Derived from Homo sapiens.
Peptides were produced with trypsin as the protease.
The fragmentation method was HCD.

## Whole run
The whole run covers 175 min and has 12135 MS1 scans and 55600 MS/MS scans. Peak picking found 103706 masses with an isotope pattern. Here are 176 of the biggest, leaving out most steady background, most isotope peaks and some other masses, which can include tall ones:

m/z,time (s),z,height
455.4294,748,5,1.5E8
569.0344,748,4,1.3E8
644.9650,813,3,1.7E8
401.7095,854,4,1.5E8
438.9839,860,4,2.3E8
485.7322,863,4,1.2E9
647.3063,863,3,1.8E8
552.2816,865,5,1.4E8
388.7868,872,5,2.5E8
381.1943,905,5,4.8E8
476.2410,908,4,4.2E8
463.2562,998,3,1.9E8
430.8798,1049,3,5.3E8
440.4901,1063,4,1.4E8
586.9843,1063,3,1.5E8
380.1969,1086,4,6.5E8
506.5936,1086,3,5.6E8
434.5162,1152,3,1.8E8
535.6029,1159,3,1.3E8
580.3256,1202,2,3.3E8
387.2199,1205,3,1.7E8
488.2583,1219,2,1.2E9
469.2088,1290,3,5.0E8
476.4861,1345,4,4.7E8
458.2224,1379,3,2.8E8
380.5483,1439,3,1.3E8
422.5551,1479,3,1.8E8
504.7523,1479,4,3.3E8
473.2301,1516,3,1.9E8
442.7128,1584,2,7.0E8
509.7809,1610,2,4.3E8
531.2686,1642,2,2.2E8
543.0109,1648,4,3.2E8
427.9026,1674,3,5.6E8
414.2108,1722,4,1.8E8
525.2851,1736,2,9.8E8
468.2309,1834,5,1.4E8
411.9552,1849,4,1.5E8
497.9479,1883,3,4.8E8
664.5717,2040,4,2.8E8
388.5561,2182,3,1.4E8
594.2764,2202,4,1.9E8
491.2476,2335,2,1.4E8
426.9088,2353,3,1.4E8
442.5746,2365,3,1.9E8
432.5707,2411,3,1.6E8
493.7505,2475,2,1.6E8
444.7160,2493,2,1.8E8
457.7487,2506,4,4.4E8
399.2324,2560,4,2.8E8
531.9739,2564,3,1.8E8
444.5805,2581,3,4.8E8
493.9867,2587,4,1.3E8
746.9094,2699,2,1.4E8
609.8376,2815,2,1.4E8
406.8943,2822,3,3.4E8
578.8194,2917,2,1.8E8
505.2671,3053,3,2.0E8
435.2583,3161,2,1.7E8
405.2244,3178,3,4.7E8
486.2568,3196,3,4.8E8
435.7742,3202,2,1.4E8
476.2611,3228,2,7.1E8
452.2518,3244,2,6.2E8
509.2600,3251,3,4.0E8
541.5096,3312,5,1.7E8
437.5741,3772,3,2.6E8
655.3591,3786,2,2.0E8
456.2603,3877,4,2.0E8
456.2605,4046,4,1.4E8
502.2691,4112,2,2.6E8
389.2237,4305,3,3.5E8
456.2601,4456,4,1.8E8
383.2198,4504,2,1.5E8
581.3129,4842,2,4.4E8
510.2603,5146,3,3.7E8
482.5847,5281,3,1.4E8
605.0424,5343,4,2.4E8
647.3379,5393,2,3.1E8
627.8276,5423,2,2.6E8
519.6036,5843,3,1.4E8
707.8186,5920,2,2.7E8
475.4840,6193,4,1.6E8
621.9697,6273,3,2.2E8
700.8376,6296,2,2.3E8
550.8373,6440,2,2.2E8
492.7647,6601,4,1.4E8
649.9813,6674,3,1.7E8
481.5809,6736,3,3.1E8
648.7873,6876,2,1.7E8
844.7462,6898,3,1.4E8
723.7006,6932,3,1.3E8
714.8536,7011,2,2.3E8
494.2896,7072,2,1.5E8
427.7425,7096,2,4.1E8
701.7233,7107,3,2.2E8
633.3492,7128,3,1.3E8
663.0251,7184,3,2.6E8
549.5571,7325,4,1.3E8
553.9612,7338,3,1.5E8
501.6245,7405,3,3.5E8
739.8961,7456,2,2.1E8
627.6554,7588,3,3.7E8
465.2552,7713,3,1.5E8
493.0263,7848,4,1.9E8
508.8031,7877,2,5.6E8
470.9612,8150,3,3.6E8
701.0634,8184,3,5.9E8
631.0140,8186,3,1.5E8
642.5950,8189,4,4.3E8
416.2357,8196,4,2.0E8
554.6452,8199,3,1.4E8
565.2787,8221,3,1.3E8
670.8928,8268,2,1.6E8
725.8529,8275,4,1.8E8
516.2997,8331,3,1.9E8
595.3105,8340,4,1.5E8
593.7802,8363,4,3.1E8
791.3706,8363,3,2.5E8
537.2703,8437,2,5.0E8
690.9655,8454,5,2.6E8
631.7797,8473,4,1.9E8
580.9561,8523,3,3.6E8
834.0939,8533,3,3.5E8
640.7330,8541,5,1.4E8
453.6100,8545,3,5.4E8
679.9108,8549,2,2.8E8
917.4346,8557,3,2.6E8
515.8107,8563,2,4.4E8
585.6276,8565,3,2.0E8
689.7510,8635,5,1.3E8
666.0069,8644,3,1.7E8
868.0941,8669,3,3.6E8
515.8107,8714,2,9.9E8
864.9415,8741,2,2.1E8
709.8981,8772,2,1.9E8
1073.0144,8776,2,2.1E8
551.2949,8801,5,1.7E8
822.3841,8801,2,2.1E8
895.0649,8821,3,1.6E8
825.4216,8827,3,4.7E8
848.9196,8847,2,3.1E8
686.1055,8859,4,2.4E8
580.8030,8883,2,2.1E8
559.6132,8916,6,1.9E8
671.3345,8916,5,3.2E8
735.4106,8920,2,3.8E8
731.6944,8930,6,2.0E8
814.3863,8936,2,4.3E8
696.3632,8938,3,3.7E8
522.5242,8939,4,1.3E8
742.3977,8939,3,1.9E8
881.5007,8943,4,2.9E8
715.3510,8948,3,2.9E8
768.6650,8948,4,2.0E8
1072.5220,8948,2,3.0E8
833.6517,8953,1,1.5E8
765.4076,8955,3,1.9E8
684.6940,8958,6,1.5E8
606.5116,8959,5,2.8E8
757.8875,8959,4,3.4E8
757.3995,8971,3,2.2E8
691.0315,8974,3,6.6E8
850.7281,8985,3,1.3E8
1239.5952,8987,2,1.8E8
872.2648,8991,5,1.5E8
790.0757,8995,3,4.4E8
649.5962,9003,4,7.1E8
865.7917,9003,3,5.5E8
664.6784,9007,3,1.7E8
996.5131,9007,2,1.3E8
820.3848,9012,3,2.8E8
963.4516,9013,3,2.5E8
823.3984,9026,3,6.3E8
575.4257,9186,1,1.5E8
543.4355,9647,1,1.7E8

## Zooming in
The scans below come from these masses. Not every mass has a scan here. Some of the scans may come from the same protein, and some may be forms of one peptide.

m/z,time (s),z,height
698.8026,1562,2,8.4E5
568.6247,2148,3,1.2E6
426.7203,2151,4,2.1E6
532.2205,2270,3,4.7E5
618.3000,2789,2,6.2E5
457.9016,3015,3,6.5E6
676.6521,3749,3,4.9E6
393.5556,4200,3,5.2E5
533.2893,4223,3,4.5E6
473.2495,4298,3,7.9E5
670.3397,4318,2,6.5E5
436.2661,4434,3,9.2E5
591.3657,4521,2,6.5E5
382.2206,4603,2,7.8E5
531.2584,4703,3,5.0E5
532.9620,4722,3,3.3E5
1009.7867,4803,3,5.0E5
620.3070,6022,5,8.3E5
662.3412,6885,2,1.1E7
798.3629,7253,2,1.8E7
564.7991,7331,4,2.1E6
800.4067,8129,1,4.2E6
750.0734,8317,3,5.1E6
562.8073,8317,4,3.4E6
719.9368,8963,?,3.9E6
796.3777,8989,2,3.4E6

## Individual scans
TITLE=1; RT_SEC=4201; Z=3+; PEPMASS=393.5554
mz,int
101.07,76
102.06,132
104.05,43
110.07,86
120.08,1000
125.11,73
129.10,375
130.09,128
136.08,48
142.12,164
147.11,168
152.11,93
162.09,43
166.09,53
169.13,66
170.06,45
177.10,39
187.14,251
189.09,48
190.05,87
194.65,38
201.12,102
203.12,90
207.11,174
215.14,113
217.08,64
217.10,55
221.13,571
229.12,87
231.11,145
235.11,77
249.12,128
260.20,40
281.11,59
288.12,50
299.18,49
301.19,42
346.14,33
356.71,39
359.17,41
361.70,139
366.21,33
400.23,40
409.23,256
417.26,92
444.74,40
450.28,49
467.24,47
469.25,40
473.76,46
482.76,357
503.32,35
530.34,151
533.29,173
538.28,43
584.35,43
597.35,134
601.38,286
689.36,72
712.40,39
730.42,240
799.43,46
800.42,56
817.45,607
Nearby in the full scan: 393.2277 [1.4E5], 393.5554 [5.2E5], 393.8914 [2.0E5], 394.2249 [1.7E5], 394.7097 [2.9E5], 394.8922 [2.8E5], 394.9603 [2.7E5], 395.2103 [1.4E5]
Candidates: {"LTFSEAIRNK": 0.99}
Explained peaks: y_1 (147.11), y_3 (417.26), y_4 (530.34), y_5 (601.38), y_5(2+) (301.19), y_6 (730.42), y_7 (817.45), y_7(2+) (409.23), y_8(2+) (482.76), y_9(2+) (533.29), b_2 (215.14), y_1-H2O (129.10), y_1-NH3 (130.09), y_3-NH3 (400.23), y_5-NH3 (584.35), y_6-H2O (712.40), y_6-H2O(2+) (356.71), y_7-NH3 (800.42), y_8-H2O(2+) (473.76), a_2 (187.14), internal-SE-CO (189.09), internal-FS-CO (207.11), internal-SE (217.08), internal-FS-H2O (217.10), internal-TF-CO (221.13), internal-TF-H2O (231.11), internal-FS (235.11), internal-TF (249.12), internal-SEA (288.12), imm(E) (102.06), imm(F) (120.08)

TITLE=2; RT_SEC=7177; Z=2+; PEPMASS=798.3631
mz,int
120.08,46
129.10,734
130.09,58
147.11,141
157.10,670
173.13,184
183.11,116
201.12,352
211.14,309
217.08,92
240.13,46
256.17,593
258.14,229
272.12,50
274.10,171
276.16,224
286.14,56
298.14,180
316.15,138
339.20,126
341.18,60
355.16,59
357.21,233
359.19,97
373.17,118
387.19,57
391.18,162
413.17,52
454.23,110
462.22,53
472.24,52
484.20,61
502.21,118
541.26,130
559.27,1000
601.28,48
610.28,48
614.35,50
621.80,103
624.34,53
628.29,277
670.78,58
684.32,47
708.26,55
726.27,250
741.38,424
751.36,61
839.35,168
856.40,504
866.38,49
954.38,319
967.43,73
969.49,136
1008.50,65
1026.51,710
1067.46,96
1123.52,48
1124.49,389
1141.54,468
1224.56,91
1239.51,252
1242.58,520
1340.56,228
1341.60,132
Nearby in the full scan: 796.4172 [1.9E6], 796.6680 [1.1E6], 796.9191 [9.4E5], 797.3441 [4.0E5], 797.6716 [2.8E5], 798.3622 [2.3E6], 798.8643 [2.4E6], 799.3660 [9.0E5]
Candidates: no peptide assigned

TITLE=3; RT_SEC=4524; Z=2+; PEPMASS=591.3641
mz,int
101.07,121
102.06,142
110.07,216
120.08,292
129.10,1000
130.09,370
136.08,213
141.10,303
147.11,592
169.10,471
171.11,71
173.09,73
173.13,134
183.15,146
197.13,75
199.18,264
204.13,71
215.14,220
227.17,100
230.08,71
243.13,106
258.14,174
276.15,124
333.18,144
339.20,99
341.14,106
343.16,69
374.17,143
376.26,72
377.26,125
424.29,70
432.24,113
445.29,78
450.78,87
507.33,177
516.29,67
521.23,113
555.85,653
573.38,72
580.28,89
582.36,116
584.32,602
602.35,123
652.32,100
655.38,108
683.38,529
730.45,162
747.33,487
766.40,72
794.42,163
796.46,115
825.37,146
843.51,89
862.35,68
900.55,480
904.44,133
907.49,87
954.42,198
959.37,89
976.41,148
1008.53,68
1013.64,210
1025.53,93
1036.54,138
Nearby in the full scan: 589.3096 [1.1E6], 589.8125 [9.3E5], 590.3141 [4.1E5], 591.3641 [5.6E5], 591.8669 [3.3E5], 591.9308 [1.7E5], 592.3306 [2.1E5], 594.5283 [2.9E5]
Candidates: {"APIGLKAVVGEK": 0.99}
Explained peaks: y_1 (147.11), y_2 (276.15), y_3 (333.18), y_4 (432.24), y_6 (602.35), y_7 (730.45), y_9 (900.55), y_9(2+) (450.78), y_10 (1013.64), y_11(2+) (555.85), b_2 (169.10), b_4 (339.20), y_1-H2O (129.10), y_1-NH3 (130.09), y_2-H2O (258.14), a_2 (141.10), precursor-H2O(2+) (582.36), imm(E) (102.06)
Probably co-isolated: QRVAEVLNDPENMEK (3+, m/z 591.29): y_4 (521.23), b_5 (584.32), b_6 (683.38), y_6 (747.33), y_8 (976.41)

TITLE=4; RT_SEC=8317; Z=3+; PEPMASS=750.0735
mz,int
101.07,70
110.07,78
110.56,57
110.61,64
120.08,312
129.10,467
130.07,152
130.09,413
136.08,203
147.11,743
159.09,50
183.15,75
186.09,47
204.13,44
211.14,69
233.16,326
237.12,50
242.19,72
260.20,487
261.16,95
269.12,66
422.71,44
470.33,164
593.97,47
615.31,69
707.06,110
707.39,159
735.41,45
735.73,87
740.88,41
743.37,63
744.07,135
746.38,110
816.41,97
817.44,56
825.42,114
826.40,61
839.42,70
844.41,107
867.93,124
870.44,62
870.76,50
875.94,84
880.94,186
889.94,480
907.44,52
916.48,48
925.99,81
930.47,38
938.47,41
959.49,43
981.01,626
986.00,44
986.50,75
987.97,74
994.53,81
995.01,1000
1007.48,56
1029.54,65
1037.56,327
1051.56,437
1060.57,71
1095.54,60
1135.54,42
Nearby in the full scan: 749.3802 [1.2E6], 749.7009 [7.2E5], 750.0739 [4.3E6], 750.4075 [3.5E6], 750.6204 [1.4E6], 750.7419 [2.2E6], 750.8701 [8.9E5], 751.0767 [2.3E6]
Candidates: {"ERISEQTYQLSRWTPIIK": 0.99}
Explained peaks: y_1 (147.11), y_2 (260.20), y_4 (470.33), y_17(3+) (707.06), b_5 (615.31), b_6 (743.37), b_7 (844.41), b_7(2+) (422.71), b_8 (1007.48), b_9 (1135.54), b_12(2+) (746.38), b_13(2+) (839.42), b_14(2+) (889.94), b_15(2+) (938.47), b_16(2+) (995.01), b_17(2+) (1051.56), y_1-H2O (129.10), y_1-NH3 (130.09), y_2-H2O (242.19), b_2-NH3 (269.12), b_7-H2O (826.40), b_14-H2O(2+) (880.94), b_16-H2O(2+) (986.00), b_16-NH3(2+) (986.50), precursor-H2O(3+) (744.07), internal-PI-CO (183.15), internal-PI (211.14), imm(Q) (101.07), imm(Y) (136.08), imm(W) (159.09), y_17(3+)+i (707.39)

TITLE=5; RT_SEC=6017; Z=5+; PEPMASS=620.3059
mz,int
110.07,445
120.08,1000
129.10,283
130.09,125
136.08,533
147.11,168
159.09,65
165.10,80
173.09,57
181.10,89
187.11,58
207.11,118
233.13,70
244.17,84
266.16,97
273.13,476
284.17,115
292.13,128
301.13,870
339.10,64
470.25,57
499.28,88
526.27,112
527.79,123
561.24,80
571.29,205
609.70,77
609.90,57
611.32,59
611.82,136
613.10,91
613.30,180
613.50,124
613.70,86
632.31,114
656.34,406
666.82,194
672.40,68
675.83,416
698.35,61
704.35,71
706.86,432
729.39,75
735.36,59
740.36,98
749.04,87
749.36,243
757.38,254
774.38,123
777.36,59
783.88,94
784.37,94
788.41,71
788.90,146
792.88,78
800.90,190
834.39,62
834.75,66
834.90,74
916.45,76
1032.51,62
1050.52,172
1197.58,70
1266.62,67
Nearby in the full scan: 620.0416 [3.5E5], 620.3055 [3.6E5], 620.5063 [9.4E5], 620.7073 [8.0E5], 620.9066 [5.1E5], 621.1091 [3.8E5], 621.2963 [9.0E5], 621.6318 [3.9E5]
Candidates: {"HYPYISTRSSASFSTTAVSARYGHWHK": 0.90}
Explained peaks: y_1 (147.11), y_2 (284.17), y_3 (470.25), y_9(2+) (571.29), y_11(2+) (656.34), y_12(2+) (706.86), y_13(2+) (757.38), y_14(2+) (800.90), b_2 (301.13), b_4 (561.24), b_11(2+) (632.31), b_12(2+) (675.83), b_13(2+) (749.36), b_14(2+) (792.88), y_1-H2O (129.10), y_1-NH3 (130.09), y_2-H2O (266.16), y_10-H2O(2+) (611.82), y_12-NH3(2+) (698.35), b_12-H2O(2+) (666.82), b_13-H2O(2+) (740.36), b_14-H2O(2+) (783.88), b_14-NH3(2+) (784.37), b_15-H2O(2+) (834.39), a_2 (273.13), internal-TA (173.09), internal-VS (187.11), imm(H) (110.07), imm(F) (120.08), imm(Y) (136.08), imm(W) (159.09), b_15-H2O(2+)+i (834.90)

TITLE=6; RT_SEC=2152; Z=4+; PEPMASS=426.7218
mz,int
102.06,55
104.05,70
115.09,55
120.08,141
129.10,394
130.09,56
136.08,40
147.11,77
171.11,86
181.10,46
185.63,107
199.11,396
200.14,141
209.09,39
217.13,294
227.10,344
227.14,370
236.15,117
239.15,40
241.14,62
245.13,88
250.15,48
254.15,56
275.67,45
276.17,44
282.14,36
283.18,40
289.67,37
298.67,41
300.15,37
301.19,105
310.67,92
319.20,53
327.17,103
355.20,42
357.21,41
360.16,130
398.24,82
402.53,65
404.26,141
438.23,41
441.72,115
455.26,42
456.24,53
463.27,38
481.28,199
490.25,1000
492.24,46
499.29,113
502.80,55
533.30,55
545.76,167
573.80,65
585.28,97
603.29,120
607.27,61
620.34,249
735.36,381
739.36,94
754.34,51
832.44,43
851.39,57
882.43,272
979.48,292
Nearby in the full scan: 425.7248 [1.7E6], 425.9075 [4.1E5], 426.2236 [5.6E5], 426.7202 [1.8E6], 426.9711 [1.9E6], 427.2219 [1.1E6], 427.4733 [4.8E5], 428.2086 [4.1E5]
Candidates: {"AKTPTPEPFDSETRK": 0.99}
Explained peaks: y_1 (147.11), y_3 (404.26), y_4 (533.30), y_5 (620.34), y_5(2+) (310.67), y_6 (735.36), y_7 (882.43), y_7(2+) (441.72), y_8 (979.48), y_8(2+) (490.25), y_8(3+) (327.17), y_10(2+) (603.29), y_10(3+) (402.53), b_2 (200.14), b_3 (301.19), b_4 (398.24), b_5 (499.29), b_5(2+) (250.15), b_6(2+) (298.67), y_1-H2O (129.10), y_1-NH3 (130.09), y_9-H2O(2+) (545.76), b_3-H2O (283.18), b_5-H2O (481.28), b_5-H2O(2+) (241.14), b_6-H2O(2+) (289.67), internal-TP-CO (171.11), internal-TP-H2O (181.10), internal-TP (199.11), internal-PE-H2O (209.09), internal-PF-CO (217.13), internal-PE (227.10), internal-PF (245.13), internal-TPT-H2O (282.14), internal-TPT (300.15), internal-PFD (360.16), imm(E) (102.06), imm(F) (120.08)

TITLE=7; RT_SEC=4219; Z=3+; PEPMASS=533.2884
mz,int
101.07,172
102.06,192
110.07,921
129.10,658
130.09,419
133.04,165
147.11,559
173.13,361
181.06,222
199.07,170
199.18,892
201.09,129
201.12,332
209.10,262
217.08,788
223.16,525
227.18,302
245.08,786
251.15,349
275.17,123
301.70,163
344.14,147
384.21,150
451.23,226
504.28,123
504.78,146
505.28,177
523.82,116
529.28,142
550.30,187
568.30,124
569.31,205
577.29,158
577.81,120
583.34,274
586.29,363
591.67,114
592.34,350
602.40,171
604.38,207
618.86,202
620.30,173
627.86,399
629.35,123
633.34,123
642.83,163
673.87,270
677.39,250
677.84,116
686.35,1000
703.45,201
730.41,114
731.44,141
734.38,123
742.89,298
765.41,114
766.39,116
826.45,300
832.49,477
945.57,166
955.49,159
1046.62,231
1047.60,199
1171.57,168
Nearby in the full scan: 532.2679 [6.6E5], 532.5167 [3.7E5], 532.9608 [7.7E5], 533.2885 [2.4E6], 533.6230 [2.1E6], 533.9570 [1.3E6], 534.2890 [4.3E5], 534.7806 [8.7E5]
Candidates: {"HIAEVSQEVTRSLK with an M+1 precursor": 0.75, "HIAEVSQ(deam)EVTRSLK": 0.10}
Explained peaks under the best match: y_1 (147.11), y_5 (604.38), y_6 (703.45), y_7 (832.49), y_12(2+) (673.87), y_13(2+) (730.41), b_2 (251.15), b_4 (451.23), b_5 (550.30), y_1-H2O (129.10), y_1-NH3 (130.09), y_11-H2O(2+) (629.35), a_2 (223.16), imm(Q) (101.07), imm(E) (102.06), imm(H) (110.07)
Probably co-isolated: DEVAHTLTESRVLK (3+, m/z 533.29): b_2 (245.08), b_3 (344.14), y_5 (602.40), y_6 (731.44), y_8 (945.57), y_9 (1046.62)

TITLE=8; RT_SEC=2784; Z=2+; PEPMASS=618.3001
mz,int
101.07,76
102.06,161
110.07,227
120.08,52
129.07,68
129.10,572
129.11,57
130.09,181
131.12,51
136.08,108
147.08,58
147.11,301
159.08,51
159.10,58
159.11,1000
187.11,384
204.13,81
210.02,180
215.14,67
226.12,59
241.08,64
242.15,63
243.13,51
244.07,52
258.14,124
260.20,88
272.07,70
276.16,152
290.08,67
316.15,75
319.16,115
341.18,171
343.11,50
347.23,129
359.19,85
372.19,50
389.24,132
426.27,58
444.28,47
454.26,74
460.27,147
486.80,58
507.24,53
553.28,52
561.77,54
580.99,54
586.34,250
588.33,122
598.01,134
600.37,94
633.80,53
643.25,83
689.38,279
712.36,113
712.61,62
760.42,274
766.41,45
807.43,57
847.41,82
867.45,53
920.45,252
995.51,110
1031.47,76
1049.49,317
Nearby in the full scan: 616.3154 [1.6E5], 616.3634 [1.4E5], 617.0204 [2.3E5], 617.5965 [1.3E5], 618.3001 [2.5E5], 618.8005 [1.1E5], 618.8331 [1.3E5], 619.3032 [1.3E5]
Candidates: {"SVEC(cam)ATQALEK": 0.99}
Explained peaks: y_1 (147.11), y_2 (276.16), y_3 (389.24), y_4 (460.27), y_5 (588.33), y_6 (689.38), y_7 (760.42), y_8 (920.45), y_9 (1049.49), b_2 (187.11), b_3 (316.15), y_1-H2O (129.10), y_1-NH3 (130.09), y_2-H2O (258.14), y_9-H2O (1031.47), a_2 (159.11), internal-LE-CO (215.14), internal-LE (243.13), internal-EC(cam)-H2O (272.07), internal-EC(cam) (290.08), internal-ATQA (372.19), imm(Q) (101.07), imm(E) (102.06)

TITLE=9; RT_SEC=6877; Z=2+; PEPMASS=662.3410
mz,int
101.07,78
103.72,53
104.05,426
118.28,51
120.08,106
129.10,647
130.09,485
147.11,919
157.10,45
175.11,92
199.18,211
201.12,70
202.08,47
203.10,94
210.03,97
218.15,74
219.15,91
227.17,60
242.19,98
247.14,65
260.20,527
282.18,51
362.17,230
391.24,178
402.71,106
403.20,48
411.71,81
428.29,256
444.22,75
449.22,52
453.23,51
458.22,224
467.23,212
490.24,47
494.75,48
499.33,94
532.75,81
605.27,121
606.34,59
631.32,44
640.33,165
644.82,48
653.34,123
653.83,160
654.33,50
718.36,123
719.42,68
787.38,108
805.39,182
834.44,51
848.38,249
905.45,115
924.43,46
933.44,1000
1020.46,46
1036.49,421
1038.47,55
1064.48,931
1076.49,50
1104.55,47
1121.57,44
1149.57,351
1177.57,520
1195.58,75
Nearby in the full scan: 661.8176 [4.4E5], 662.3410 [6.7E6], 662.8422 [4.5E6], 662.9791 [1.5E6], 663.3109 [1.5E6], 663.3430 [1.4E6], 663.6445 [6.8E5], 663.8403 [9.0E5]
Candidates: {"TTMRDLSQMLK": 0.99}
Explained peaks: y_1 (147.11), y_2 (260.20), y_3 (391.24), y_7 (834.44), b_2 (203.10), b_4 (490.24), b_5 (605.27), b_6 (718.36), b_7 (805.39), b_7(2+) (403.20), b_8 (933.44), b_8(2+) (467.23), b_9 (1064.48), b_9(2+) (532.75), b_10 (1177.57), y_1-H2O (129.10), y_1-NH3 (130.09), y_2-H2O (242.19), y_9-NH3 (1104.55), b_7-H2O (787.38), b_8-H2O(2+) (458.22), a_2 (175.11), a_8 (905.45), a_9 (1036.49), a_10 (1149.57), precursor-H2O(2+) (653.34), precursor-NH3(2+) (653.83), internal-LS (201.12), imm(Q) (101.07), imm(M) (104.05)

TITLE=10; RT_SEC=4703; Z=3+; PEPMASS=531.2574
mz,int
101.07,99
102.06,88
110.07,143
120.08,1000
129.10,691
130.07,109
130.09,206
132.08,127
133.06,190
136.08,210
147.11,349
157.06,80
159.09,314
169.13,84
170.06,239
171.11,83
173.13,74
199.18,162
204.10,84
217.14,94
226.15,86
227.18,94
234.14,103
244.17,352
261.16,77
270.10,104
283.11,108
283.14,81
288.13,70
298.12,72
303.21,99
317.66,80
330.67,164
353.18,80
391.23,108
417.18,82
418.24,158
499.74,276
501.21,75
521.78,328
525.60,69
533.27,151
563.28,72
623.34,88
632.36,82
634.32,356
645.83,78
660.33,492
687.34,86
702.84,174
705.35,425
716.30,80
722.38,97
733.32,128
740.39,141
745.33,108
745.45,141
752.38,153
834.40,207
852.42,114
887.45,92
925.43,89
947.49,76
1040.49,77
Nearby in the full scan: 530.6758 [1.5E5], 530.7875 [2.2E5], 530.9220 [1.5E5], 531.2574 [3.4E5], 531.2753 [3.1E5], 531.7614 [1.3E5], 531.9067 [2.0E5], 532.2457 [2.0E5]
Candidates: {"WDSRTSPTPGDFPK with an M+1 precursor": 0.99}
Explained peaks: y_1 (147.11), y_2 (244.17), y_3 (391.23), y_5 (563.28), y_6 (660.33), y_6(2+) (330.67), y_13(2+) (702.84), b_6 (733.32), y_1-H2O (129.10), y_1-NH3 (130.09), y_2-H2O (226.15), b_6-NH3 (716.30), internal-PTPG (353.18), internal-PGDF (417.18), imm(F) (120.08), imm(W) (159.09)

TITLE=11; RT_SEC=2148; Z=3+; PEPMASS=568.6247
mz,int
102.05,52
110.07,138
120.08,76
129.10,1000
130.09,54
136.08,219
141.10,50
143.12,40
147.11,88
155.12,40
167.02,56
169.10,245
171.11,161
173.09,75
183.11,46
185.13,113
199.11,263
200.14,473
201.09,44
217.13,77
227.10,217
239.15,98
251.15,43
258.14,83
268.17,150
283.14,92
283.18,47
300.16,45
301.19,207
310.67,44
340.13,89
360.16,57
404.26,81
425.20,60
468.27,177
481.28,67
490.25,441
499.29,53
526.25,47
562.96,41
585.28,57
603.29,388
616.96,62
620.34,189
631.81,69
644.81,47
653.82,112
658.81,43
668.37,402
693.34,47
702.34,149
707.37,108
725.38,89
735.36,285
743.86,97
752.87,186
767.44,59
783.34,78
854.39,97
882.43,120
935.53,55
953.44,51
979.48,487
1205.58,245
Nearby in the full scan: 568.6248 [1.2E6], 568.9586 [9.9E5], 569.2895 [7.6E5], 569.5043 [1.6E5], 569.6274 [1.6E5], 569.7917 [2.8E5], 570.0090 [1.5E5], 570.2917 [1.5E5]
The same neutral mass as scan 6, in a different charge state and at about the same time. Shared peaks include that scan's y_3, y_5, y_5(2+), y_6, y_7, y_8, y_8(2+) and y_10(2+).
Candidates: {"AKTPTPEPFDSETRK": 0.99}
Explained peaks: y_1 (147.11), y_3 (404.26), y_5 (620.34), y_5(2+) (310.67), y_6 (735.36), y_7 (882.43), y_8 (979.48), y_8(2+) (490.25), y_10 (1205.58), y_10(2+) (603.29), y_11(2+) (653.82), y_12(2+) (702.34), y_13(2+) (752.87), b_2 (200.14), b_3 (301.19), b_5 (499.29), b_7 (725.38), y_1-H2O (129.10), y_1-NH3 (130.09), y_11-H2O(2+) (644.81), y_12-H2O(2+) (693.34), y_13-H2O(2+) (743.86), b_2-NH3 (183.11), b_3-H2O (283.18), b_7-H2O (707.37), internal-TP-CO (171.11), internal-TP (199.11), internal-PE (227.10), internal-TPT (300.16), internal-PFD (360.16), internal-PTPE (425.20), imm(E) (102.05), imm(F) (120.08)
Probably co-isolated: IAVAAQNC(cam)YK (2+, m/z 569.29): b_2 (185.13), b_7 (668.37), y_6 (783.34), y_7 (854.39), y_8 (953.44)

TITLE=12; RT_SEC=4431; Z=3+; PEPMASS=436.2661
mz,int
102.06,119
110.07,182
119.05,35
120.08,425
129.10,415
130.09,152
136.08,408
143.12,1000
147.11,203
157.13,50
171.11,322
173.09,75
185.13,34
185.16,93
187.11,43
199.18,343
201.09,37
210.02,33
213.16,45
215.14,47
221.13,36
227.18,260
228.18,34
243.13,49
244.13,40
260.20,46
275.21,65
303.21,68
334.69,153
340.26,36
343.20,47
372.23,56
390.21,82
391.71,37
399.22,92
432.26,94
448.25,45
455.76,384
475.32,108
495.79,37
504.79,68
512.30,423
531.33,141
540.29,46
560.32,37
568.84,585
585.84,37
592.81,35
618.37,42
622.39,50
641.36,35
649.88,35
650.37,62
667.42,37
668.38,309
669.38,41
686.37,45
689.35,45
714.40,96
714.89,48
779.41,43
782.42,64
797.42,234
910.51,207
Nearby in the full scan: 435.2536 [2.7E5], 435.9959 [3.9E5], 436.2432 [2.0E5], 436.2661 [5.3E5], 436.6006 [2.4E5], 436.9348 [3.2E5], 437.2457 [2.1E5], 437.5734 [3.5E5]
Candidates: {"AVLLLEHVERK": 0.99}
Explained peaks: y_1 (147.11), y_2 (303.21), y_3 (432.26), y_4 (531.33), y_5 (668.38), y_5(2+) (334.69), y_6 (797.42), y_6(2+) (399.22), y_7 (910.51), y_7(2+) (455.76), y_8(2+) (512.30), y_9(2+) (568.84), y_10(2+) (618.37), b_2 (171.11), y_1-H2O (129.10), y_1-NH3 (130.09), y_5-H2O (650.37), y_6-H2O (779.41), y_6-H2O(2+) (390.21), a_2 (143.12), internal-VL-CO (185.16), internal-LL-CO (199.18), internal-VL (213.16), internal-LE-CO (215.14), internal-LL (227.18), internal-LE (243.13), internal-LLL (340.26), imm(E) (102.06), imm(H) (110.07)

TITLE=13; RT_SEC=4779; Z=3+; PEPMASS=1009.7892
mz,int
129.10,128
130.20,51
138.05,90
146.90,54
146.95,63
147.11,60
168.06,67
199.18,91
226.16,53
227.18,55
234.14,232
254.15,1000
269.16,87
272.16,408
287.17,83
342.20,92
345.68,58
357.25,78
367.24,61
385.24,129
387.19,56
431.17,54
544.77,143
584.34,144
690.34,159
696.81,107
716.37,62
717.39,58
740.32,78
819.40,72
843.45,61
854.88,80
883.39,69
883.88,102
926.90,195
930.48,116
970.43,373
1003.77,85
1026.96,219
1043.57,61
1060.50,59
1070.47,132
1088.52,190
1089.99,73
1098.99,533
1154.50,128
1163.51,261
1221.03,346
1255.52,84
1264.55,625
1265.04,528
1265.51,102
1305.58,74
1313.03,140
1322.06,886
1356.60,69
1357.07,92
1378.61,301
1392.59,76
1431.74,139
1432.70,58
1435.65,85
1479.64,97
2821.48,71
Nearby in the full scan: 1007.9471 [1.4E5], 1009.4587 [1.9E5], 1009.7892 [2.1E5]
Candidates: {"GTLLDSDEGSLSSGTQSSGC(cam)PTAEGRQDSK": 0.99}
Explained peaks: y_1 (147.11), y_2 (234.14), y_6 (690.34), y_6(2+) (345.68), y_7 (819.40), y_10(2+) (544.77), y_12 (1305.58), y_13(2+) (696.81), y_14 (1479.64), y_14(2+) (740.32), y_16(2+) (854.88), y_17(2+) (883.39), y_18(2+) (926.90), y_19(2+) (970.43), y_20(2+) (1026.96), y_21(2+) (1070.47), y_22(2+) (1098.99), y_23(2+) (1163.51), y_24(2+) (1221.03), y_25(2+) (1264.55), y_26(2+) (1322.06), y_27(2+) (1378.61), b_3 (272.16), b_4 (385.24), b_11 (1088.52), y_1-H2O (129.10), y_22-H2O(2+) (1089.99), y_23-H2O(2+) (1154.50), y_25-H2O(2+) (1255.52), y_26-H2O(2+) (1313.03), b_3-H2O (254.15), b_4-H2O (367.24), a_4 (357.25), precursor-H2O(3+) (1003.77), internal-LL-CO (199.18), internal-LL (227.18), internal-LLD (342.20), internal-EGSL (387.19), internal-LDSD (431.17)

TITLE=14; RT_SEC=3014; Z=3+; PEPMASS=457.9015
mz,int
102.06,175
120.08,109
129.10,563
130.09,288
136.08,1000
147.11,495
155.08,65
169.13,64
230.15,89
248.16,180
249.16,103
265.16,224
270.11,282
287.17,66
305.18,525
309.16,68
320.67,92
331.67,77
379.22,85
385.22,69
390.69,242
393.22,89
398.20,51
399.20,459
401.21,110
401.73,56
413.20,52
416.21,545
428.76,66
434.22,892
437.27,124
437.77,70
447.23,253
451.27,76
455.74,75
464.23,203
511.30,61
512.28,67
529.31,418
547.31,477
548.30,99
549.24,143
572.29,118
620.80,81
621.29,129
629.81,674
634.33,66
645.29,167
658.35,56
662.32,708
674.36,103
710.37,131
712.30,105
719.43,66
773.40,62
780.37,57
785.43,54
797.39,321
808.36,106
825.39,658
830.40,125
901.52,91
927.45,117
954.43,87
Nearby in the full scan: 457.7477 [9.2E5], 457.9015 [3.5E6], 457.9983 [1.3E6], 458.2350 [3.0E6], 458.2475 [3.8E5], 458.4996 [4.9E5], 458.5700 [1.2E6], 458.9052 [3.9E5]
Candidates: not identified

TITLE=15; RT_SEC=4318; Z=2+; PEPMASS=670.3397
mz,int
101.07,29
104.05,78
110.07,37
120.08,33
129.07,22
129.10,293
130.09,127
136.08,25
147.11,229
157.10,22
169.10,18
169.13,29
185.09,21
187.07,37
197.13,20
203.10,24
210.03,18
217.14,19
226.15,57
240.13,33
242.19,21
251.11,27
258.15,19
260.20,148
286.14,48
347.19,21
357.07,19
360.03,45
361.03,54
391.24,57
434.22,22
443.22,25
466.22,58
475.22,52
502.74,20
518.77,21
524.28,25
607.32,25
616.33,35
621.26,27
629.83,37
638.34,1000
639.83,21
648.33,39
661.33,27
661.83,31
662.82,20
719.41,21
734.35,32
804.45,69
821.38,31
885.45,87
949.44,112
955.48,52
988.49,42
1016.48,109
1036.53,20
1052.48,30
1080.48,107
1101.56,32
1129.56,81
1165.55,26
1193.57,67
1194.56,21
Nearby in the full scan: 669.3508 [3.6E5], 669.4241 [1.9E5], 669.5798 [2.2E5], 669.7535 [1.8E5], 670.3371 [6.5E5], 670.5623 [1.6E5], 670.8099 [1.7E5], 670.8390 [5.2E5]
Against scan 9, the neutral mass is about 16.00 Da heavier. The peaks in common include that scan's b_2, y_1, y_2 and y_3. Shifted by that mass, divided by the ion's charge: that scan's b_5 to 621.26, b_6 to 734.35, b_7 to 821.38, b_8 to 949.44, b_8(2+) to 475.22.
Candidates: {"TTM(ox)RDLSQMLK": 0.99}
Explained peaks: y_1 (147.11), y_2 (260.20), y_3 (391.24), y_6 (719.41), b_2 (203.10), b_5 (621.26), b_6 (734.35), b_7 (821.38), b_8 (949.44), b_8(2+) (475.22), b_9 (1080.48), b_10 (1193.57), y_1-H2O (129.10), y_1-NH3 (130.09), y_2-H2O (242.19), b_2-H2O (185.09), b_3-CH4SO (286.14), b_8-CH4SO (885.45), b_8-H2O(2+) (466.22), b_9-CH4SO (1016.48), b_10-CH4SO (1129.56), a_9 (1052.48), precursor-CH4SO(2+) (638.34), precursor-H2O(2+) (661.33), precursor-NH3(2+) (661.83), imm(Q) (101.07), imm(M) (104.05)

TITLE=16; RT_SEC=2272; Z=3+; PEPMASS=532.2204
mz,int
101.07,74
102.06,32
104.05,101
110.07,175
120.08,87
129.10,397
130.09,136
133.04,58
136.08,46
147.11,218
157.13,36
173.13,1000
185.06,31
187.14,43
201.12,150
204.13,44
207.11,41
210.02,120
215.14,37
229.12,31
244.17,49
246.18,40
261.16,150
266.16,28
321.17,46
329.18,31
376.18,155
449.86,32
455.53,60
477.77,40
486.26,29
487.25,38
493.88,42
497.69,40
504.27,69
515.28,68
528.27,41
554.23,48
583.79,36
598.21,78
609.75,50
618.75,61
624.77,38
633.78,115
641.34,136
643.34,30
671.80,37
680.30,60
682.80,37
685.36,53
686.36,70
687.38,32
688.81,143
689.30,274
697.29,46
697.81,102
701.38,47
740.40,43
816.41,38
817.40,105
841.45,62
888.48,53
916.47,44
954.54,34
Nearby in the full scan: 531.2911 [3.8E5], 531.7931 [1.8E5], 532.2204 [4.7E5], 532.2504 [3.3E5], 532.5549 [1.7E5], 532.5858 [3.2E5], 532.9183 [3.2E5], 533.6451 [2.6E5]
Candidates: {"DDKELC(cam)HVC(cam)C(cam)MK": 0.99}
Explained peaks: y_1 (147.11), y_4 (598.21), y_5 (697.29), y_7(2+) (497.69), y_8(2+) (554.23), y_9(2+) (618.75), y_10(2+) (682.80), y_10(3+) (455.53), y_11(3+) (493.88), y_1-H2O (129.10), y_1-NH3 (130.09), y_9-H2O(2+) (609.75), imm(E) (102.06), imm(M) (104.05), imm(H) (110.07), imm(C(cam)) (133.04)

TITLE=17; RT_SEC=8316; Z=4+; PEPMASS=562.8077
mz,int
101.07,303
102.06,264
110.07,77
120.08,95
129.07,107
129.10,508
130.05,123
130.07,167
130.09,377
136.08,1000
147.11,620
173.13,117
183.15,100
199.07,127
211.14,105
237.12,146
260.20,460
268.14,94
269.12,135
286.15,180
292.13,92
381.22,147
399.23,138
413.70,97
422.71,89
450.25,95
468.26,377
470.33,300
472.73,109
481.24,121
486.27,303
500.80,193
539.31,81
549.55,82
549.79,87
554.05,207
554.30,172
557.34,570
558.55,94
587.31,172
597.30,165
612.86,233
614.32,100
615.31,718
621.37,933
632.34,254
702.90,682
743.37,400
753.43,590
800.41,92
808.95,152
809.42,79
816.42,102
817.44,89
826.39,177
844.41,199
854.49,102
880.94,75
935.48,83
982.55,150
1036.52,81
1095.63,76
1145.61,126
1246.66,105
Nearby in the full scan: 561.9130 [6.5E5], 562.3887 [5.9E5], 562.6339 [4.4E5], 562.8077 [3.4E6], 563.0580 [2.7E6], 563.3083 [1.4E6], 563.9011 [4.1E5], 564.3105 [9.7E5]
Same neutral mass as scan 4, in a different charge state and at about the same time. Shared peaks include that scan's b_5, b_6, b_7, b_7(2+), y_1, y_2 and y_4.
Candidates: {"ERISEQTYQLSRWTPIIK": 0.99}
Explained peaks: y_1 (147.11), y_2 (260.20), y_4 (470.33), y_8(2+) (500.80), y_9(2+) (557.34), y_10(2+) (621.37), y_11(2+) (702.90), y_12(2+) (753.43), b_2 (286.15), b_3 (399.23), b_4 (486.27), b_5 (615.31), b_6 (743.37), b_7 (844.41), b_7(2+) (422.71), y_1-H2O (129.10), y_1-NH3 (130.09), y_10-NH3(2+) (612.86), y_13-NH3(2+) (808.95), b_2-H2O (268.14), b_2-NH3 (269.12), b_3-H2O (381.22), b_4-H2O (468.26), b_5-H2O (597.30), b_7-H2O(2+) (413.70), b_14-H2O(2+) (880.94), a_1 (102.06), a_5 (587.31), a_7 (816.42), precursor-NH3(4+) (558.55), internal-PI-CO (183.15), internal-PI (211.14), internal-YQ (292.13), imm(Q) (101.07), imm(Y) (136.08)

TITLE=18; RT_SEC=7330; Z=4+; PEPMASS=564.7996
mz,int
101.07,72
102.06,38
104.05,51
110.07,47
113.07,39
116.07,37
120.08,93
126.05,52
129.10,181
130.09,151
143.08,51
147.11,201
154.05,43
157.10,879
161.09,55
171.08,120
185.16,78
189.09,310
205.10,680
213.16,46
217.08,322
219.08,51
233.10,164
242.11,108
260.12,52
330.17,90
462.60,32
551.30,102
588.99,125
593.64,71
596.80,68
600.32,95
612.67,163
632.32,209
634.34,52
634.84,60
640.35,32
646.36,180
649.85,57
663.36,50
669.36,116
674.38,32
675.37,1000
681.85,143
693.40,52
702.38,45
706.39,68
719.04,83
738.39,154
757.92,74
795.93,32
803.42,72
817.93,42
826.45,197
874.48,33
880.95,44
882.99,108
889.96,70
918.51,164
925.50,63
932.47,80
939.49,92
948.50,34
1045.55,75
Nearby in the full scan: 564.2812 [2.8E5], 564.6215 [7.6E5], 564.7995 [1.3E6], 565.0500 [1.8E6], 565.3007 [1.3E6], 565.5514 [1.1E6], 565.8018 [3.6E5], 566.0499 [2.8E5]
Candidates: {"TMSTALHELRELERQNTVK": 0.99}
Explained peaks: y_1 (147.11), y_7 (874.48), y_11(2+) (693.40), y_11(3+) (462.60), y_12(2+) (757.92), y_13(2+) (826.45), y_13(3+) (551.30), y_14(2+) (882.99), y_14(3+) (588.99), y_15(2+) (918.51), y_15(3+) (612.67), y_16(3+) (646.36), y_17(3+) (675.37), y_18(3+) (719.04), b_2 (233.10), y_1-H2O (129.10), y_1-NH3 (130.09), y_13-NH3(2+) (817.93), a_2 (205.10), internal-ST-CO (161.09), internal-ST-H2O (171.08), internal-ST (189.09), internal-MS (219.08), internal-STA-H2O (242.11), internal-STA (260.12), imm(Q) (101.07), imm(E) (102.06), imm(M) (104.05), imm(H) (110.07)

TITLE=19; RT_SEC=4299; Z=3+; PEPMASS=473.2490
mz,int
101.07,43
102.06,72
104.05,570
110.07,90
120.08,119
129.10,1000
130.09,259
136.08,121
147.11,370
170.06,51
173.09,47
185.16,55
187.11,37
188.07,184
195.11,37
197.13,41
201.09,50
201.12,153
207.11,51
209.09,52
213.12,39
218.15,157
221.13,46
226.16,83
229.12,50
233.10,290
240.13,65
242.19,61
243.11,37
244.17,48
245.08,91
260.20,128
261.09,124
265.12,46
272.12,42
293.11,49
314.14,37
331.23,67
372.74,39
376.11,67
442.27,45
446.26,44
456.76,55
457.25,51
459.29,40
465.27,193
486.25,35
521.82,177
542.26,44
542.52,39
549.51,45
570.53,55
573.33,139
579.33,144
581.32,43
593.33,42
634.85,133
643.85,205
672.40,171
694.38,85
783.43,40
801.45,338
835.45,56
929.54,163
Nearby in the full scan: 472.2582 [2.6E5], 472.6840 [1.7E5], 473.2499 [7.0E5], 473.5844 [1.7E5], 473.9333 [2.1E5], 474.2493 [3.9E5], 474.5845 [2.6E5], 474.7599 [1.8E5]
Candidates: {"MEDIKEVNQALK": 0.99}
Explained peaks: y_1 (147.11), y_2 (260.20), y_3 (331.23), y_4 (459.29), y_5 (573.33), y_6 (672.40), y_7 (801.45), y_8 (929.54), y_8(2+) (465.27), y_9(2+) (521.82), y_10(2+) (579.33), y_11(2+) (643.85), b_2 (261.09), b_3 (376.11), y_1-H2O (129.10), y_1-NH3 (130.09), y_2-H2O (242.19), y_4-NH3 (442.27), y_7-H2O (783.43), y_8-NH3(2+) (456.76), y_11-H2O(2+) (634.85), a_2 (233.10), internal-DI-CO (201.12), internal-DI (229.12), internal-NQ (243.11), internal-ED (245.08), internal-NQA (314.14), internal-EDIK (486.25), imm(Q) (101.07), imm(E) (102.06), imm(M) (104.05)

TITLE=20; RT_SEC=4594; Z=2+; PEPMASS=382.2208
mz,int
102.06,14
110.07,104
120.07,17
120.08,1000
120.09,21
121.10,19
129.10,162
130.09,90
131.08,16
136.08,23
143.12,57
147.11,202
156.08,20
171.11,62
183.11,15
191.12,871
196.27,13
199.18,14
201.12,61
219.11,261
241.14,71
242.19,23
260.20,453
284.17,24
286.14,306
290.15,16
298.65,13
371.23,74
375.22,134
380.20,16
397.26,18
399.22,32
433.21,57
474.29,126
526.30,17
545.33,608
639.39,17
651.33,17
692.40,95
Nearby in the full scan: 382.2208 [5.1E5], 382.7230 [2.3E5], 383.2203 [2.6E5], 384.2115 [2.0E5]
Candidates: {"AFAVDIK": 0.99}
Explained peaks: y_1 (147.11), y_2 (260.20), y_3 (375.22), y_4 (474.29), y_5 (545.33), y_6 (692.40), b_2 (219.11), b_3 (290.15), y_1-H2O (129.10), y_1-NH3 (130.09), y_2-H2O (242.19), a_2 (191.12), internal-AV-CO (143.12), internal-AV (171.11), internal-AVD (286.14), internal-AVDI (399.22), internal-FAVD (433.21), imm(F) (120.08)

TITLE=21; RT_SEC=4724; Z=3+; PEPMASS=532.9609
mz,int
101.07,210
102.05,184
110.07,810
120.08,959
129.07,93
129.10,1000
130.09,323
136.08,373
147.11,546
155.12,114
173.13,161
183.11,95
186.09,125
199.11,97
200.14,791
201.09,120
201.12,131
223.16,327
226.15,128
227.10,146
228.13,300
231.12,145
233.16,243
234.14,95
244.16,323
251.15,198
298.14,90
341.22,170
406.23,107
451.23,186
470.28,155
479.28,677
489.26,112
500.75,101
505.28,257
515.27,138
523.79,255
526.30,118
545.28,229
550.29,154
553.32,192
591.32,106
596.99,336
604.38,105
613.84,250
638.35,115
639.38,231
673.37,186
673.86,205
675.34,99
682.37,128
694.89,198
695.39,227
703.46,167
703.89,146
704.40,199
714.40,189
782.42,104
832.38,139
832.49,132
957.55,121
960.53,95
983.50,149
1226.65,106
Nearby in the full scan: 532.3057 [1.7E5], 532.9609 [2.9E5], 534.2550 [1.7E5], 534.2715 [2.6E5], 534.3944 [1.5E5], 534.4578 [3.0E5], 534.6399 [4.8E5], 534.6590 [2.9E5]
Candidates: {"HIAEVSQEVTRSLK": 0.98}
Explained peaks: y_1 (147.11), y_5 (604.38), y_6 (703.46), y_7 (832.49), y_8 (960.53), y_11(2+) (638.35), y_12(2+) (673.86), b_2 (251.15), b_4 (451.23), b_5 (550.29), y_1-H2O (129.10), y_1-NH3 (130.09), a_2 (223.16), imm(Q) (101.07), imm(E) (102.05), imm(H) (110.07)

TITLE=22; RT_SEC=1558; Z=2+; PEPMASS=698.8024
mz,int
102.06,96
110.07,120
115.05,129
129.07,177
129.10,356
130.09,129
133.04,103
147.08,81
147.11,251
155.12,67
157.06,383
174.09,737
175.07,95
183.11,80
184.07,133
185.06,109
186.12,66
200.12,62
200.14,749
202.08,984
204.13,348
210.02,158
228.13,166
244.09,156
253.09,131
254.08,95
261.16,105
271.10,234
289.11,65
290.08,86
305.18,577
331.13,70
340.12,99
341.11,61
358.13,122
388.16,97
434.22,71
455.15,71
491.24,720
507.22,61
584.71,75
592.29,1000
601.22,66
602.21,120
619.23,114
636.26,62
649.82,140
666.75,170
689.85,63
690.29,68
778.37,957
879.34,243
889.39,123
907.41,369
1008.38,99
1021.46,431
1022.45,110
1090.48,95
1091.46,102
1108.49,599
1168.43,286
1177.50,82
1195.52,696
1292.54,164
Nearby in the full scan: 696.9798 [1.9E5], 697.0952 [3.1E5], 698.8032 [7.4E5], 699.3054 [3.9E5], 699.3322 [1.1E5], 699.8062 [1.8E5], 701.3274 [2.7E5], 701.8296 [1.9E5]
Candidates: {"NSSSNEWTGETGK": 0.99}
Explained peaks: y_1 (147.11), y_2 (204.13), y_3 (305.18), y_4 (434.22), y_5 (491.24), y_6 (592.29), y_7 (778.37), y_8 (907.41), y_9 (1021.46), y_10 (1108.49), y_11 (1195.52), b_2 (202.08), b_3 (289.11), b_6 (619.23), y_1-H2O (129.10), y_1-NH3 (130.09), y_2-H2O (186.12), y_8-H2O (889.39), y_10-H2O (1090.48), y_10-NH3 (1091.46), y_11-H2O (1177.50), b_2-H2O (184.07), b_2-NH3 (185.06), b_3-H2O (271.10), b_4-H2O (358.13), b_6-H2O (601.22), b_6-NH3 (602.21), a_2 (174.09), precursor-NH3(2+) (690.29), internal-SS-CO (147.08), internal-SS-H2O (157.06), internal-SS (175.07), internal-NE (244.09), internal-SNE (331.13), imm(E) (102.06)

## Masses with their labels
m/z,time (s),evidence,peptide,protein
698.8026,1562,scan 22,NSSSNEWTGETGK,TIAM2
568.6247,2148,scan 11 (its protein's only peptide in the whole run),AKTPTPEPFDSETRK,NRBP2 (rests on one peptide)
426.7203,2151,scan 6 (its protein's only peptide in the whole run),AKTPTPEPFDSETRK,NRBP2 (rests on one peptide)
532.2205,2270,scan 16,DDKELC(cam)HVC(cam)C(cam)MK,ADAM10
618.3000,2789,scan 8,SVEC(cam)ATQALEK,DYNLL1
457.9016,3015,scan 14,not assigned,-
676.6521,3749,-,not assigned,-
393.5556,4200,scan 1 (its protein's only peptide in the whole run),LTFSEAIRNK,GRIA4 (rests on one peptide)
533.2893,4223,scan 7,HIAEVSQEVTRSLK with an M+1 precursor (uncertain),STXBP1
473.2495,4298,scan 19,MEDIKEVNQALK,RUFY1
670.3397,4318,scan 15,TTM(ox)RDLSQMLK,STXBP1
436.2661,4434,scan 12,AVLLLEHVERK,ACSL6
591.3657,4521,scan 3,APIGLKAVVGEK,STXBP1
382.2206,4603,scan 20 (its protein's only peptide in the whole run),AFAVDIK,SHF (rests on one peptide)
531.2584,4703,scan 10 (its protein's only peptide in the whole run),WDSRTSPTPGDFPK with an M+1 precursor,TBC1D2B (rests on one peptide)
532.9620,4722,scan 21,HIAEVSQEVTRSLK,STXBP1
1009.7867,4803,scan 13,GTLLDSDEGSLSSGTQSSGC(cam)PTAEGRQDSK,TIAM2
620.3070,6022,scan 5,HYPYISTRSSASFSTTAVSARYGHWHK,STXBP1
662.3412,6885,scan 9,TTMRDLSQMLK,STXBP1
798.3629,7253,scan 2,not assigned,-
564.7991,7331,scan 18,TMSTALHELRELERQNTVK,SRGAP3
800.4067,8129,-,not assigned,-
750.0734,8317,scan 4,ERISEQTYQLSRWTPIIK,STXBP1
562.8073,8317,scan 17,ERISEQTYQLSRWTPIIK,STXBP1
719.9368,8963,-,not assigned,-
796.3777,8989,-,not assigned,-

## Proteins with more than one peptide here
- Scans 3, 4, 5, 7, 9, 15, 17 and 21: 5 peptides of Syntaxin-binding protein 1 (STXBP1, P61764). These scans cover residues 2-13, 295-308, 322-332, 466-483 and 498-524 of its 594 residues.
- Scans 13 and 22: 2 peptides of Rho guanine nucleotide exchange factor TIAM2 (TIAM2, Q8IVF5). These scans cover residues 1500-1542 of its 1701 residues.